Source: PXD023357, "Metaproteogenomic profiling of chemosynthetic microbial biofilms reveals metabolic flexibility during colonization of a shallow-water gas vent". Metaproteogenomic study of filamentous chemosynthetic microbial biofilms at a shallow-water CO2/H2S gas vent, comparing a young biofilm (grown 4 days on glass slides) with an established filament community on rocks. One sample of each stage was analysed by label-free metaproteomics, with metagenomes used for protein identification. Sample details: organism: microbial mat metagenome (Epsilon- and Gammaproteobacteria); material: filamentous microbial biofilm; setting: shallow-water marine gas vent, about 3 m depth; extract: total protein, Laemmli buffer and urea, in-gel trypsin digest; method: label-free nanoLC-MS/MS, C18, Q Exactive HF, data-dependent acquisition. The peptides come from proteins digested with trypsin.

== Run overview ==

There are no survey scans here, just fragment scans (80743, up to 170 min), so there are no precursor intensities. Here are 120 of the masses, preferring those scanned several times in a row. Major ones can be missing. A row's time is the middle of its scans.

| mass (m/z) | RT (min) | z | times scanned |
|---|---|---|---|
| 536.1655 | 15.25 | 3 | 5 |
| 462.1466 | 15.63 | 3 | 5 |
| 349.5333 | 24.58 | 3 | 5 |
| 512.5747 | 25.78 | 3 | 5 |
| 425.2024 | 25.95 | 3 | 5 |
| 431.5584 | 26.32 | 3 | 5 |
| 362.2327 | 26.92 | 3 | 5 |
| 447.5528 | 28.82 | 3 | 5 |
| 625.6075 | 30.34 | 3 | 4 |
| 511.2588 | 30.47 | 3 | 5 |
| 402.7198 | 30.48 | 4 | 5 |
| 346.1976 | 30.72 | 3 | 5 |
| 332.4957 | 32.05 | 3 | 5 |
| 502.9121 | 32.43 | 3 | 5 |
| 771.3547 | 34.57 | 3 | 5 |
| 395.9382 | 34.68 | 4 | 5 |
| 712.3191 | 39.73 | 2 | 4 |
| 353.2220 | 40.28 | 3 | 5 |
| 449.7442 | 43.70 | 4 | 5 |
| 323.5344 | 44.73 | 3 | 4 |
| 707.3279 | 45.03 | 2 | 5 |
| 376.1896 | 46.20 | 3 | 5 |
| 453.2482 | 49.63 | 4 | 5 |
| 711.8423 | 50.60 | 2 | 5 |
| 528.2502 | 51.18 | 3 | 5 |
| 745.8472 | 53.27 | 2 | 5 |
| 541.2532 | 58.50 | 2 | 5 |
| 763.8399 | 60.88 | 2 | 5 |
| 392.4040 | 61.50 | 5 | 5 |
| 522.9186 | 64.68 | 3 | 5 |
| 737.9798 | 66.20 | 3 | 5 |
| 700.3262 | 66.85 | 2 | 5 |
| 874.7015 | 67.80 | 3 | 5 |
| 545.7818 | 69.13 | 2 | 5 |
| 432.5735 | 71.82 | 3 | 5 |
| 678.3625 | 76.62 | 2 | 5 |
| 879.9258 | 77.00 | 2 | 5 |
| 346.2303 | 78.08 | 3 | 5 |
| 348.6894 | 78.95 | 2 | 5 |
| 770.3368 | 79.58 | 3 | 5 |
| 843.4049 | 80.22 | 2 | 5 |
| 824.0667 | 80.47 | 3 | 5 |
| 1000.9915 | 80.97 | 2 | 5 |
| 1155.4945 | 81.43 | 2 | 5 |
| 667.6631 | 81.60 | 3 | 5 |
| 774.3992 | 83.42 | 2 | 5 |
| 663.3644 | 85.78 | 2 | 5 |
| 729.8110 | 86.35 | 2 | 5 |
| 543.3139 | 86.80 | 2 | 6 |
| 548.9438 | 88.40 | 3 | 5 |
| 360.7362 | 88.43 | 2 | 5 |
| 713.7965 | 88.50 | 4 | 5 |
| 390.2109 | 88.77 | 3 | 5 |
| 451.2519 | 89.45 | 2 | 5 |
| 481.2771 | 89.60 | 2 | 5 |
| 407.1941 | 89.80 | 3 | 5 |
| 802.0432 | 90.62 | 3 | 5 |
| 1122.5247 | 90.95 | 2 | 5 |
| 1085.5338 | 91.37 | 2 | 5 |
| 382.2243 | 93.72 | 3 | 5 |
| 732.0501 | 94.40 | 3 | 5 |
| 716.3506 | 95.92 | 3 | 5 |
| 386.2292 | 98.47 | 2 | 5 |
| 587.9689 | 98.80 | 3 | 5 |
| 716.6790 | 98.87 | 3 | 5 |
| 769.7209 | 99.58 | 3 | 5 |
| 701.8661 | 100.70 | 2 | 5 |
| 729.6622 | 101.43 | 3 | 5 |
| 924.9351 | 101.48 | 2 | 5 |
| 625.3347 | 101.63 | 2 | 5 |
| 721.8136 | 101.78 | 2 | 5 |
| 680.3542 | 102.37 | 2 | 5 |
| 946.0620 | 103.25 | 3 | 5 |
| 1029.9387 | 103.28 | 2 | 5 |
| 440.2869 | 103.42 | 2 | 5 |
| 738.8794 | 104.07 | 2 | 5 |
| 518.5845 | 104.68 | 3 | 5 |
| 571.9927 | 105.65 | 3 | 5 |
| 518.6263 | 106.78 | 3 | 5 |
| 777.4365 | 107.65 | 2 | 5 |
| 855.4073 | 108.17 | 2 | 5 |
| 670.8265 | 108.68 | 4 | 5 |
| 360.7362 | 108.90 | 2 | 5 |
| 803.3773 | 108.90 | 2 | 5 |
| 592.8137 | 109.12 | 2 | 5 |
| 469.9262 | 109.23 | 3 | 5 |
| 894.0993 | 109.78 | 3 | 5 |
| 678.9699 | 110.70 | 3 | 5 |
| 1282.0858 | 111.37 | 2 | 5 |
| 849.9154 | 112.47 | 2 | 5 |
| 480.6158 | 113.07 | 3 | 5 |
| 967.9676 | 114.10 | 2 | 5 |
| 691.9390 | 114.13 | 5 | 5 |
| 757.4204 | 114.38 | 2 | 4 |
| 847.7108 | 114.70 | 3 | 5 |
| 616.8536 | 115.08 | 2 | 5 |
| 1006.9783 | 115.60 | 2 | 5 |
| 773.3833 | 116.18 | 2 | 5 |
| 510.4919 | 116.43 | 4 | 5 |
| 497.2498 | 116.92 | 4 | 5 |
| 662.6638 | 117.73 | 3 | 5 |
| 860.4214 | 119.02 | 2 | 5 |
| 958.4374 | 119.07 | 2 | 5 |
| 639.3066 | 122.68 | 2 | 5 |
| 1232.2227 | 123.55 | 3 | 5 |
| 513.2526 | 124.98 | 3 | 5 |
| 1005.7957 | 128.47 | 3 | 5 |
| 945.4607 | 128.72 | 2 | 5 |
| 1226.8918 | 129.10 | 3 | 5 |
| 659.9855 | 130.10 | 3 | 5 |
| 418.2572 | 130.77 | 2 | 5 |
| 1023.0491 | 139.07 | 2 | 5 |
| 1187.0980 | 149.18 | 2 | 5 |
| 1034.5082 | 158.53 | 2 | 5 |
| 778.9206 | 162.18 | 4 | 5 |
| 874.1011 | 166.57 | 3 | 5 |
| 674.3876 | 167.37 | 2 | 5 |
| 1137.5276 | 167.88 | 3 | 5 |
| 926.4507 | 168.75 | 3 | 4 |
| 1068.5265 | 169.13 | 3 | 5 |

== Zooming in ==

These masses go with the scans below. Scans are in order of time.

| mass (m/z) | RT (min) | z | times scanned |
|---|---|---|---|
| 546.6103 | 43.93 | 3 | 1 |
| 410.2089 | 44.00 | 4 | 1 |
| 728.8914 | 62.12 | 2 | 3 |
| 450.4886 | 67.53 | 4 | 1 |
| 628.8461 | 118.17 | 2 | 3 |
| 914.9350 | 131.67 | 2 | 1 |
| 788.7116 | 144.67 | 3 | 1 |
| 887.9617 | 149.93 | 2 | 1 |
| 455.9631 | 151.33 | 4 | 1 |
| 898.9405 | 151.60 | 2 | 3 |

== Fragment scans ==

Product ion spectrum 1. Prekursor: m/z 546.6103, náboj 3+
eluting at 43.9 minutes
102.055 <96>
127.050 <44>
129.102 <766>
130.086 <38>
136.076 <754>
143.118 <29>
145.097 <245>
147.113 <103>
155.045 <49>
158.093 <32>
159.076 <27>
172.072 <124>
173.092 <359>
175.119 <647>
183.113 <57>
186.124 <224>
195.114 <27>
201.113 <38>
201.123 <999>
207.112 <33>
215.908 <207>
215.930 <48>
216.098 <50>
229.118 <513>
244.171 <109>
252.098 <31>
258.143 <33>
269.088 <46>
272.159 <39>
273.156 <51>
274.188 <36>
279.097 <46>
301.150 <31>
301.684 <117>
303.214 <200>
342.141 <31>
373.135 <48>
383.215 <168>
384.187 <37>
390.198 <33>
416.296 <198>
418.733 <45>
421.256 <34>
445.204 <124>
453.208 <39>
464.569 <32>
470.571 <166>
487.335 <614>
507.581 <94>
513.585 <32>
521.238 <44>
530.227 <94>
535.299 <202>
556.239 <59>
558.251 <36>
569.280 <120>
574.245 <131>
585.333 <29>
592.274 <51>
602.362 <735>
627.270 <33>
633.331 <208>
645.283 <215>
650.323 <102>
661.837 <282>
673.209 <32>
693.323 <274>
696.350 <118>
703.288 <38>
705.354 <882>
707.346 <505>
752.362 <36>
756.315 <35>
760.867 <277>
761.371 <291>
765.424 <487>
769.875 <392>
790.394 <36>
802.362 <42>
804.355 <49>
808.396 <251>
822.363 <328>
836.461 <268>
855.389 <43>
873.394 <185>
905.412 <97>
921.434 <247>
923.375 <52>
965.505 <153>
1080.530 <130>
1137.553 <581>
Peak identities:
175.12  y1
303.21  y2
416.30  y3
487.34  y4
244.17  y4(2+)
602.36  y5
301.68  y5(2+)
765.42  y6
383.22  y6(2+)
836.46  y7
418.73  y7(2+)
965.51  y8
1080.53  y9
1137.55  y10
569.28  y10(2+)
633.33  y11(2+)
661.84  y12(2+)
705.35  y13(2+)
470.57  y13(3+)
769.88  y14(2+)
513.59  y14(3+)
229.12  b2
802.36  b8
873.39  b9
158.09  y1-NH3
585.33  y5-NH3
696.35  y13-H2O(2+)
760.87  y14-H2O(2+)
855.39  b9-H2O
201.12  a2
186.12  int(GK)
273.16  int(SGK)
279.10  int(YD)
301.15  int(KGD)
373.14  int(GDEA)
102.06  Imm-E
136.08  Imm-Y
761.37  y14-H2O(2+) 13C
Peptide: VESGKGDEAYDAIKR (99%)
Another precursor seems to contribute: GNNTGDNFVR, 2+, precursor 547.26. Ions: b2 172.07, y2 274.19, y3 421.26, y4 535.30, y5 650.32, y6 707.35, y7 808.40

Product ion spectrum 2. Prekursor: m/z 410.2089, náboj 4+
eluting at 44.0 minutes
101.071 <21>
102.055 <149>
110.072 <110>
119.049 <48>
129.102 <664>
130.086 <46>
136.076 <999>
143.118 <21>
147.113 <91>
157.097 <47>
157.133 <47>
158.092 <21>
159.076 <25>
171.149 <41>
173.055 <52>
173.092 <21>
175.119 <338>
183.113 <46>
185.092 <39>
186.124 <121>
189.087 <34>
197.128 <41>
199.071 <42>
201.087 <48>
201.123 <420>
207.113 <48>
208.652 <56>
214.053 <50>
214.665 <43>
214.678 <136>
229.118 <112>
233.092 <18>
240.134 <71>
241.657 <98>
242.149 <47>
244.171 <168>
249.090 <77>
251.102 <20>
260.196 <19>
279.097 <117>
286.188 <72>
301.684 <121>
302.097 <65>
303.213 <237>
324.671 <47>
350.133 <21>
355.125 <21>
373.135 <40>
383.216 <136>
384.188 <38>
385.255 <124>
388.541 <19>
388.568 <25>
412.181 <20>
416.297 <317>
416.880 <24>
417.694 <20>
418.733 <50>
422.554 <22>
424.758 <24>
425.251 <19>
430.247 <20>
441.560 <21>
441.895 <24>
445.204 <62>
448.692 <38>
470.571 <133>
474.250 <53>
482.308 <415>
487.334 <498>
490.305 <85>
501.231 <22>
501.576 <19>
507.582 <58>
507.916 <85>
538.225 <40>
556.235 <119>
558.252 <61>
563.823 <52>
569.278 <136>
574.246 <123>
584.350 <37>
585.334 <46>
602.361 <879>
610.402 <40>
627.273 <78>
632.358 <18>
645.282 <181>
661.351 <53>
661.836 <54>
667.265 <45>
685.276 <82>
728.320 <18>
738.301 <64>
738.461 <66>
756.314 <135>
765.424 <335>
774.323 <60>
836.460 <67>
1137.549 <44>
The same neutral mass as scan 1, at another charge and at about the same time. Recurring here: that scan's y6, y6(2+), y7, y7(2+), y10, y10(2+), y12(2+) and y13(3+).
Peak identities:
175.12  y1
303.21  y2
416.30  y3
208.65  y3(2+)
487.33  y4
244.17  y4(2+)
602.36  y5
301.68  y5(2+)
765.42  y6
383.22  y6(2+)
836.46  y7
418.73  y7(2+)
1137.55  y10
569.28  y10(2+)
422.55  y11(3+)
661.84  y12(2+)
441.56  y12(3+)
470.57  y13(3+)
229.12  b2
158.09  y1-NH3
286.19  y2-NH3
584.35  y5-H2O
585.33  y5-NH3
474.25  y8-H2O(2+)
201.12  a2
173.06  int(GD)
173.09  int(EA-CO)
186.12  int(GK)
201.09  int(EA)
251.10  int(YD-CO)
279.10  int(YD)
302.10  int(GDE)
350.13  int(AYD)
373.14  int(GDEA)
102.06  Imm-E
136.08  Imm-Y
441.90  y12(3+) 13C
Peptide: VESGKGDEAYDAIKR (99%)

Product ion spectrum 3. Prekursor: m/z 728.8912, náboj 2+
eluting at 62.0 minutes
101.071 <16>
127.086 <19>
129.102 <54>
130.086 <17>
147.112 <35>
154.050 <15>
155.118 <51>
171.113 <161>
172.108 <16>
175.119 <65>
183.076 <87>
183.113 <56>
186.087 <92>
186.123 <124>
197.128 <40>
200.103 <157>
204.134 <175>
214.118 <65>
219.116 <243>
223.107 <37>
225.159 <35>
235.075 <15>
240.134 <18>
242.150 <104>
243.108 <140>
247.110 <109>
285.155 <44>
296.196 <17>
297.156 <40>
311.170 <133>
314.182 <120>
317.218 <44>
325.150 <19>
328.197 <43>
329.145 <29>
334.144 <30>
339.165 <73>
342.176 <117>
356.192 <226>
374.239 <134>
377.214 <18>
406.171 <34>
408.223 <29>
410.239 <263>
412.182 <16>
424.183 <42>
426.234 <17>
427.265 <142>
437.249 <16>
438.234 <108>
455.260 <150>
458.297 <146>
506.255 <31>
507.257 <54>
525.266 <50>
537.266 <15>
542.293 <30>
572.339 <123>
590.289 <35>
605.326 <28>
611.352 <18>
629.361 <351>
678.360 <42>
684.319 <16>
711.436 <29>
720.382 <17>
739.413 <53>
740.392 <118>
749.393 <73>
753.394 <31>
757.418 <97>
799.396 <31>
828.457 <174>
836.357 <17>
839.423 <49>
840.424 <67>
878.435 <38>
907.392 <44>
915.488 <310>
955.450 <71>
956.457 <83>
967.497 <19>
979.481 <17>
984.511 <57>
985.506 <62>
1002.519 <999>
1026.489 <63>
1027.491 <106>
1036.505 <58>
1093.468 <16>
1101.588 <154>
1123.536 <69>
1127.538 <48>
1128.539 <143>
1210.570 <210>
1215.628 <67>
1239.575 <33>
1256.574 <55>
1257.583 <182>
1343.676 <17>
Peak identities:
147.11  y1
204.13  y2
317.22  y3
374.24  y4
572.34  y6
629.36  y7
757.42  y8
828.46  y9
915.49  y10
1002.52  y11
1101.59  y12
1215.63  y13
171.11  b2
242.15  b3
356.19  b4
455.26  b5
542.29  b6
129.10  y1-H2O
130.09  y1-NH3
186.12  y2-H2O
611.35  y7-H2O
739.41  y8-H2O
740.39  y8-NH3
984.51  y11-H2O
339.17  b4-NH3
437.25  b5-H2O
438.23  b5-NH3
525.27  b6-NH3
1123.54  b13-NH3
328.20  a4
427.27  a5
720.38  precursor-NH3(2+)
172.11  int(AQ-CO)
186.09  int(AN)
200.10  int(AQ)
214.12  int(NV)
243.11  int(GAN)
285.16  int(ANV)
342.18  int(GANV)
426.23  int(PTGLG)
101.07  Imm-Q
985.51  y11-H2O 13C
Peptide: LGANVSSAQGPTGLGK (99%)
Another precursor seems to contribute: M(ox)VSSGTEATMSAIR, 2+, precursor 728.84. Ions: y1 175.12, b2 247.11, b3 334.14, y6 678.36, y7 749.39, y8 878.44, y9 979.48, y10 1036.51, y12 1210.57

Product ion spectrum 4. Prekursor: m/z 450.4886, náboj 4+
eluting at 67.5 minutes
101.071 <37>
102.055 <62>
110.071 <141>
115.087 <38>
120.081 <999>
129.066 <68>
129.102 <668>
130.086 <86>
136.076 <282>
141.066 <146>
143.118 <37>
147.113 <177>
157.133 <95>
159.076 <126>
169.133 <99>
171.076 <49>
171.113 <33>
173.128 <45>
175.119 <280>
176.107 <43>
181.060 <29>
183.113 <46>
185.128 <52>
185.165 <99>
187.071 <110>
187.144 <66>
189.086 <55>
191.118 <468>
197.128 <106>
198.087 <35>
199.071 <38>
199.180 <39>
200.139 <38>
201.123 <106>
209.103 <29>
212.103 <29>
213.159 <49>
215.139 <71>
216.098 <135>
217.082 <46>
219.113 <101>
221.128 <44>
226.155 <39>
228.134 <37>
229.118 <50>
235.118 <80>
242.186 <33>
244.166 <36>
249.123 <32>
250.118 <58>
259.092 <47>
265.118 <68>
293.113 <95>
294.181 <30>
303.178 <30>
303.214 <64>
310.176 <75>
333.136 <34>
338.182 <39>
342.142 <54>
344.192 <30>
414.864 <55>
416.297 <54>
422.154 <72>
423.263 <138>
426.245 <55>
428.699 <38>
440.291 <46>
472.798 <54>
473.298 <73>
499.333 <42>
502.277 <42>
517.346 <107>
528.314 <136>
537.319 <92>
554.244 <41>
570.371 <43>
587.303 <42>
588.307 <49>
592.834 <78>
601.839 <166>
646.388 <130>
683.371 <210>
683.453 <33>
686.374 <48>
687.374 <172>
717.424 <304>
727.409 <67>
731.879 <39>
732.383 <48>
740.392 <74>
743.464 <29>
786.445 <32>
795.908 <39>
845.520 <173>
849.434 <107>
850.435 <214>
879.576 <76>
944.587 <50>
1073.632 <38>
Peak identities:
175.12  y1
303.21  y2
416.30  y3
517.35  y4
646.39  y5
717.42  y6
845.52  y7
423.26  y7(2+)
944.59  y8
472.80  y8(2+)
1073.63  y9
537.32  y9(2+)
601.84  y10(2+)
683.37  y11(2+)
740.39  y12(2+)
219.11  b2
200.14  y3-NH3(2+)
499.33  y4-H2O
528.31  y9-H2O(2+)
592.83  y10-H2O(2+)
731.88  y12-NH3(2+)
191.12  a2
187.14  int(TI-CO)
197.13  int(TI-H2O)
198.09  int(TN-H2O)
201.12  int(EV-CO)
215.14  int(TI)
216.10  int(TN)
221.13  int(FT-CO)
229.12  int(EV)
242.19  int(IK)
249.12  int(FT)
259.09  int(EE)
265.12  int(YE-CO)
293.11  int(YE)
422.15  int(YEE)
102.06  Imm-E
120.08  Imm-F
136.08  Imm-Y
732.38  y12-NH3(2+) 13C
Peptide: AFTNYEEVKAETIKR (99%)

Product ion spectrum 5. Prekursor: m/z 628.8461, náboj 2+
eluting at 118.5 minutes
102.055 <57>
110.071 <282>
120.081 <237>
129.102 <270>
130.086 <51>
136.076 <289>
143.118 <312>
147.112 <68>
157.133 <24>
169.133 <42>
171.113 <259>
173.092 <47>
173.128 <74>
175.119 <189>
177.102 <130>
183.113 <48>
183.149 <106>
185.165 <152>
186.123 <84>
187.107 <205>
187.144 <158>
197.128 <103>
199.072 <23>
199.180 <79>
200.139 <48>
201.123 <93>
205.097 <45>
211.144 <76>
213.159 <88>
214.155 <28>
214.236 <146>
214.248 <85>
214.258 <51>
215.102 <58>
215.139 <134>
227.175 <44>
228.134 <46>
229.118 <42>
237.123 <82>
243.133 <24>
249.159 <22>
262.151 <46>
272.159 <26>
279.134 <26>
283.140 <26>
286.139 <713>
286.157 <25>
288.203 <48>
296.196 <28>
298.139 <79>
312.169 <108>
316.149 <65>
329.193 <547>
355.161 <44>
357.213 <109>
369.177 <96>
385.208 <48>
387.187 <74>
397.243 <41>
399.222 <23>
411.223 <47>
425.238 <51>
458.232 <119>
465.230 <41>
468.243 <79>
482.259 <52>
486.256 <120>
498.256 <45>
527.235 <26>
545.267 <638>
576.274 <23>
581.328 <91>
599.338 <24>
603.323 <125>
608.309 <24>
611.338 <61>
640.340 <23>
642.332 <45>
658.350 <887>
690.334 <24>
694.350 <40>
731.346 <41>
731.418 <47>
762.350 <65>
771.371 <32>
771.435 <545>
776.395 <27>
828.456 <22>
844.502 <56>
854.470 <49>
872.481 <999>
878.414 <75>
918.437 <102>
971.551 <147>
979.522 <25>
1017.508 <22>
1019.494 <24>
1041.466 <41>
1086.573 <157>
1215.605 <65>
Peak identities:
175.12  y1
329.19  y3
458.23  y4
545.27  y5
658.35  y6
771.44  y7
872.48  y8
971.55  y9
1086.57  y10
171.11  b2
286.14  b3
385.21  b4
486.26  b5
599.34  b6
312.17  y3-NH3
640.34  y6-H2O
854.47  y8-H2O
468.24  b5-H2O
581.33  b6-H2O
143.12  a2
357.21  a4
173.13  int(VT-CO)
183.11  int(VT-H2O)
187.11  int(DV-CO)
187.14  int(TI-CO)
197.13  int(TI-H2O)
199.18  int(IL-CO)
201.12  int(VT)
215.10  int(DV)
215.14  int(TI)
227.18  int(IL)
229.12  int(LD)
298.14  int(DVT-H2O)
316.15  int(DVT)
102.06  Imm-E
Peptide: GLDVTILSEPGR (99%)

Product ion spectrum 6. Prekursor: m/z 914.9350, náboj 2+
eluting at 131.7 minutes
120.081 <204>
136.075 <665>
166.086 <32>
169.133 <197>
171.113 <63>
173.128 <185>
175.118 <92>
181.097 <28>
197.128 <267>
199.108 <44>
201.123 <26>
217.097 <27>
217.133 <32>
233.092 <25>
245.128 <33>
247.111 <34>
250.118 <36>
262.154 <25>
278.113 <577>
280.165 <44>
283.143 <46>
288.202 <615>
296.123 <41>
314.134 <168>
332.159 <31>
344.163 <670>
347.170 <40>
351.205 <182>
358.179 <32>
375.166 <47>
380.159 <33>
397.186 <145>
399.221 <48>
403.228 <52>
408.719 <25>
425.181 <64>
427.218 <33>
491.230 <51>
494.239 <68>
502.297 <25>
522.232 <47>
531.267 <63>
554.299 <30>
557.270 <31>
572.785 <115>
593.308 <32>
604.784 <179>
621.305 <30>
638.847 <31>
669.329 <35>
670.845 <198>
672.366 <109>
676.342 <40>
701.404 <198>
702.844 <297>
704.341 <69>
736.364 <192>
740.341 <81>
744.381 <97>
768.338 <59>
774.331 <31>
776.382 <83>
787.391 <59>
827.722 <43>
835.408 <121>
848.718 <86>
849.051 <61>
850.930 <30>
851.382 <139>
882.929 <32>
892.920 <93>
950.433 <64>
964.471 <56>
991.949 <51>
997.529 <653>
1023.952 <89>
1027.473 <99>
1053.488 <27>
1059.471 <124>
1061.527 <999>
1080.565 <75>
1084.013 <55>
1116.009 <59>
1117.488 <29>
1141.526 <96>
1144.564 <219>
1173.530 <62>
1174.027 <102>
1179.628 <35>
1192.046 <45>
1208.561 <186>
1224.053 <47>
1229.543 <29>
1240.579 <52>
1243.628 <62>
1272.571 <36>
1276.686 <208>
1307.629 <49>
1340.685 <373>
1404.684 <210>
Peak identities:
175.12  y1
288.20  y2
403.23  y3
502.30  y4
736.36  y6
964.47  y8
1061.53  y9
531.27  y9(2+)
1208.56  y10
604.78  y10(2+)
1307.63  y11
1404.68  y12
702.84  y12(2+)
776.38  y13(2+)
278.11  b3
425.18  b4
522.23  b5
621.31  b6
768.34  b7
672.37  y6-CH4SO
787.39  y7-CH4SO
997.53  y9-CH4SO
1144.56  y10-CH4SO
572.79  y10-CH4SO(2+)
1243.63  y11-CH4SO
1340.69  y12-CH4SO
670.85  y12-CH4SO(2+)
744.38  y13-CH4SO(2+)
704.34  b7-CH4SO
250.12  a3
397.19  a4
494.24  a5
593.31  a6
740.34  a7
882.93  precursor-CH4SO(2+)
169.13  int(PV-CO)
197.13  int(PV)
217.13  int(FP-CO)
245.13  int(FP)
247.11  int(VM(ox))
344.16  int(PVM(ox))
358.18  int(M(ox)PI)
491.23  int(FPVM(ox))
554.30  int(PVM(ox)PI)
669.33  int(PVM(ox)PID)
120.08  Imm-F
136.08  Imm-Y
Peptide: GGYFPVM(ox)PIDSM(ox)VDLR (99%)

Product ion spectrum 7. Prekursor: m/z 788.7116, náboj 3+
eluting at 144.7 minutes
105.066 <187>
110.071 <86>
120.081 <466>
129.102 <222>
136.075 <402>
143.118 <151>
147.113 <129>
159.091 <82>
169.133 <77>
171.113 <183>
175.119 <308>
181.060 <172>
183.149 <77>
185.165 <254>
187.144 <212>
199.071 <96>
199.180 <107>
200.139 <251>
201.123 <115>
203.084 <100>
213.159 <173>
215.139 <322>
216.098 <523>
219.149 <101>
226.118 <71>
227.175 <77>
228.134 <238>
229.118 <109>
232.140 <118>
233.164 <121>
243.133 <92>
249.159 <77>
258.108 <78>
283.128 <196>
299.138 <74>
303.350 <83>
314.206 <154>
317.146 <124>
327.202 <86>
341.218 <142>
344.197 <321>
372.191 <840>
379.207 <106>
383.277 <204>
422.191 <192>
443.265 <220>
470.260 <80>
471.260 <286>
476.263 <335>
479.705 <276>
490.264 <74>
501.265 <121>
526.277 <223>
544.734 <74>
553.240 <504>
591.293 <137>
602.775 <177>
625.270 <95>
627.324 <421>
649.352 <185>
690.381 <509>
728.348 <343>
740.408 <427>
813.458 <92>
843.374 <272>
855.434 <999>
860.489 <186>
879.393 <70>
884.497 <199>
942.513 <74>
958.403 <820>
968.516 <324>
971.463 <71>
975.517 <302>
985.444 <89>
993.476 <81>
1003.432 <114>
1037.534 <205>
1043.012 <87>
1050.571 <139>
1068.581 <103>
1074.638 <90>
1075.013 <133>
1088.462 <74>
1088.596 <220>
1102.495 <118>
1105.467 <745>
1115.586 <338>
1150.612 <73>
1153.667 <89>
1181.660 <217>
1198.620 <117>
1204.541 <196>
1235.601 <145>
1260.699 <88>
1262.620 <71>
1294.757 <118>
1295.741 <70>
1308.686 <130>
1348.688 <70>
Peak identities:
175.12  y1
232.14  y2
379.21  y3
526.28  y4
627.32  y5
740.41  y6
855.43  y7
968.52  y8
1115.59  y9
1262.62  y10
1075.01  y18(2+)
216.10  b2
317.15  b3
1003.43  b9
1102.50  b10
625.27  b11(2+)
1198.62  y10-CH4SO
1043.01  y18-CH4SO(2+)
199.07  b2-NH3
299.14  b3-H2O
120.08  Imm-F
Peptide: SQTGEQKDEVM(ox)FIDLTFFGR (99%)

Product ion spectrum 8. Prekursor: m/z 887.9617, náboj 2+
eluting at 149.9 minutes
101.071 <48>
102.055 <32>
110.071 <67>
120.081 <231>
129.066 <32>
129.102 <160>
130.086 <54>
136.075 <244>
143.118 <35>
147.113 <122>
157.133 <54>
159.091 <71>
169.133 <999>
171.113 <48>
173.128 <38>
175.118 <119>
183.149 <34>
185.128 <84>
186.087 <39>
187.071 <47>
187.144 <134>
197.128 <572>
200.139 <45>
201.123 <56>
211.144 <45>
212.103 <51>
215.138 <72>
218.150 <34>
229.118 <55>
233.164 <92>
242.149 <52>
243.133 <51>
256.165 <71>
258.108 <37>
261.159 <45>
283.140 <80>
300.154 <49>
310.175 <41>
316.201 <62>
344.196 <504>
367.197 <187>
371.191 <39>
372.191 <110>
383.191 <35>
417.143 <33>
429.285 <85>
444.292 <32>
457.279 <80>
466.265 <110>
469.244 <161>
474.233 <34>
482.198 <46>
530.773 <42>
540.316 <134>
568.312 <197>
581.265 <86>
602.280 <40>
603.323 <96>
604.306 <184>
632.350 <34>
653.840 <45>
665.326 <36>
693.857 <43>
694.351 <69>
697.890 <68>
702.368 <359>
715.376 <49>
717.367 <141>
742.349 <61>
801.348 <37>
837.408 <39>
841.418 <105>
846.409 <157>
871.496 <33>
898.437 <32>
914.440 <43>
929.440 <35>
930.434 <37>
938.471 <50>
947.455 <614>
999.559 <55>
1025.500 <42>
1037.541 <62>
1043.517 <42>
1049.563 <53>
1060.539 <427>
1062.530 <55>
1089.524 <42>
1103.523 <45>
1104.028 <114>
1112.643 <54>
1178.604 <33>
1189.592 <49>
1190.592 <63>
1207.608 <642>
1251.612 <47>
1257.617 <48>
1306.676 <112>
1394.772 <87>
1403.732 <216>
Peak identities:
147.11  y1
310.18  y2
367.20  y3
466.27  y4
603.32  y5
717.37  y6
846.41  y7
947.46  y8
474.23  y8(2+)
1060.54  y9
530.77  y9(2+)
1207.61  y10
604.31  y10(2+)
1306.68  y11
653.84  y11(2+)
1403.73  y12
702.37  y12(2+)
372.19  b3
469.24  b4
568.31  b5
715.38  b6
129.10  y1-H2O
130.09  y1-NH3
929.44  y8-H2O
930.43  y8-NH3
1043.52  y9-NH3
1189.59  y10-H2O
1190.59  y10-NH3
693.86  y12-NH3(2+)
344.20  a3
540.32  a5
169.13  int(PV-CO)
183.15  int(IP-CO)
187.14  int(IT-CO)
197.13  int(PV)
211.14  int(IP)
215.14  int(IT)
233.16  int(FI-CO)
261.16  int(FI)
457.28  int(FIPV)
482.20  int(TENH)
101.07  Imm-Q
102.06  Imm-E
110.07  Imm-H
120.08  Imm-F
136.08  Imm-Y
Peptide: (pyro)-QFIPVFITENHVGYK (99%)

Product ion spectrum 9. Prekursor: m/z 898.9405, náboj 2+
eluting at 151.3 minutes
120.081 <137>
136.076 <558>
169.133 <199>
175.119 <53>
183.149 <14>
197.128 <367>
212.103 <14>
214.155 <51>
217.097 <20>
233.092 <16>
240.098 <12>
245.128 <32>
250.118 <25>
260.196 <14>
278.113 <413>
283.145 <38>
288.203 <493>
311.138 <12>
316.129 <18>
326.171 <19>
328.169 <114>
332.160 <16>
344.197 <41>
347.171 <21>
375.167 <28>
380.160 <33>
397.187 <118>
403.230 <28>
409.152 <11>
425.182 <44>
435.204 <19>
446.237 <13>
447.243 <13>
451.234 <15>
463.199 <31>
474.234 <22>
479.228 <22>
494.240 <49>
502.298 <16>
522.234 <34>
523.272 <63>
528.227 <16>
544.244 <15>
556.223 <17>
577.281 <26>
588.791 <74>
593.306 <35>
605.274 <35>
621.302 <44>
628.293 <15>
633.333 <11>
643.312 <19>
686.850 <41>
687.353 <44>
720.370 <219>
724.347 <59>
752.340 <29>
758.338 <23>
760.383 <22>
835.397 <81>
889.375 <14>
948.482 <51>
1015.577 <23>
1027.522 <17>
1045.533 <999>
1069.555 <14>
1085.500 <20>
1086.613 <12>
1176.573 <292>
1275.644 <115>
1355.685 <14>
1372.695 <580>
Relative to scan 6, the neutral mass is about 31.99 Da lighter. Recurring here: scan 6's b3, b4, b5, b6, y1, y2, y3 and y4. Moved by the same mass, divided by the ion's charge: scan 6's y10 to 1176.57, y10(2+) to 588.79, y11 to 1275.64, y12 to 1372.70, y12(2+) to 686.85.
Peak identities:
175.12  y1
288.20  y2
403.23  y3
502.30  y4
633.33  y5
720.37  y6
835.40  y7
948.48  y8
1045.53  y9
523.27  y9(2+)
1176.57  y10
588.79  y10(2+)
1275.64  y11
1372.70  y12
686.85  y12(2+)
760.38  y13(2+)
278.11  b3
425.18  b4
522.23  b5
621.30  b6
752.34  b7
1027.52  y9-H2O
250.12  a3
397.19  a4
494.24  a5
593.31  a6
724.35  a7
169.13  int(PV-CO)
197.13  int(PV)
245.13  int(FP)
283.15  int(YF-CO)
311.14  int(YF)
326.17  int(PID)
328.17  int(PVM)
344.20  int(FPV)
544.24  int(PIDSM)
643.31  int(PIDSMV)
120.08  Imm-F
136.08  Imm-Y
687.35  y12(2+) 13C
Peptide: GGYFPVMPIDSMVDLR (99%)

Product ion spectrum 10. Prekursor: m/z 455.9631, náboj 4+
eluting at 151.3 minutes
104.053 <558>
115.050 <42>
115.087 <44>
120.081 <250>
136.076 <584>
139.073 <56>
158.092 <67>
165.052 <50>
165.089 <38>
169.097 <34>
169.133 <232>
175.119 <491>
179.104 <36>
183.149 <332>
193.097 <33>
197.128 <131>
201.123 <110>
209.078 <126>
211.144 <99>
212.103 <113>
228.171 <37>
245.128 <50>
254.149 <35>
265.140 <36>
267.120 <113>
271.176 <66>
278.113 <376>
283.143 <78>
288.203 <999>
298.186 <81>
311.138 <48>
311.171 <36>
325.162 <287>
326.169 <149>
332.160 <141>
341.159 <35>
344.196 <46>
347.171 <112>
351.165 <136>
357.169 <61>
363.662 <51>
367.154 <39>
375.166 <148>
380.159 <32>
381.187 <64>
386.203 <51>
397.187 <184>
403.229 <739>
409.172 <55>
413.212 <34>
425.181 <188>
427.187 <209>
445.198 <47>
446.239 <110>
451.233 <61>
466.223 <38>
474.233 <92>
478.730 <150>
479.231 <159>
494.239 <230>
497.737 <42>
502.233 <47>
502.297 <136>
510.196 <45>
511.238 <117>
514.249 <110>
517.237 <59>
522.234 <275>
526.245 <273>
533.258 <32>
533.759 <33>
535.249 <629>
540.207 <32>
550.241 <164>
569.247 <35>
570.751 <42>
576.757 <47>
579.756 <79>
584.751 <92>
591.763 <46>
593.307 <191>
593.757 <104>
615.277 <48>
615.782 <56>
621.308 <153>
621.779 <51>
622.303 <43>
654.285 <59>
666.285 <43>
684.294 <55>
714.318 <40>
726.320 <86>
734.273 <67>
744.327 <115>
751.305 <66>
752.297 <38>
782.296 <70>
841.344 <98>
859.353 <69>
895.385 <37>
Relative to scan 9, this peptide measures about 23.96 Da heavier. The peaks in common include that scan's b3, b4, b5, b6, y1, y2, y3 and y4. Shifted by that mass, divided by the ion's charge: scan 9's y7 to 859.35, y9(2+) to 535.25.
Peak identities:
175.12  y1
288.20  y2
403.23  y3
502.30  y4
859.35  y7
535.25  y9(2+)
115.05  b2
278.11  b3
425.18  b4
522.23  b5
621.31  b6
158.09  y1-NH3
271.18  y2-NH3
386.20  y3-NH3
841.34  y7-H2O
526.25  y9-H2O(2+)
591.76  y10-H2O(2+)
397.19  a4
494.24  a5
593.31  a6
169.13  int(PV-CO)
183.15  int(PI-CO)
197.13  int(PV)
211.14  int(PI)
245.13  int(FP)
283.14  int(YF-CO)
311.14  int(YF)
344.20  int(FPV)
104.05  Imm-M
120.08  Imm-F
136.08  Imm-Y
Peptide: GGYFPVMPIDSMVDLR plus an aluminium ion in place of three protons (+23.958 Da), site not determined (90%)

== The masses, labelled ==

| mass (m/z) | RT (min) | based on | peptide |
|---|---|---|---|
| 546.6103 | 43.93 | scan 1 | VESGKGDEAYDAIKR |
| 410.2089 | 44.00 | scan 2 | VESGKGDEAYDAIKR |
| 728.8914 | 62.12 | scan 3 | LGANVSSAQGPTGLGK |
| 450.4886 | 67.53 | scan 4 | AFTNYEEVKAETIKR |
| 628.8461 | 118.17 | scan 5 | GLDVTILSEPGR |
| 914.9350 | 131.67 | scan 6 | GGYFPVM(ox)PIDSM(ox)VDLR |
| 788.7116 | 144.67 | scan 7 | SQTGEQKDEVM(ox)FIDLTFFGR |
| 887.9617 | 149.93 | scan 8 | (pyro)-QFIPVFITENHVGYK |
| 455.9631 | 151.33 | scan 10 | GGYFPVMPIDSMVDLR plus an aluminium ion in place of three protons (+23.958 Da), site not determined |
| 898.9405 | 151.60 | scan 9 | GGYFPVMPIDSMVDLR |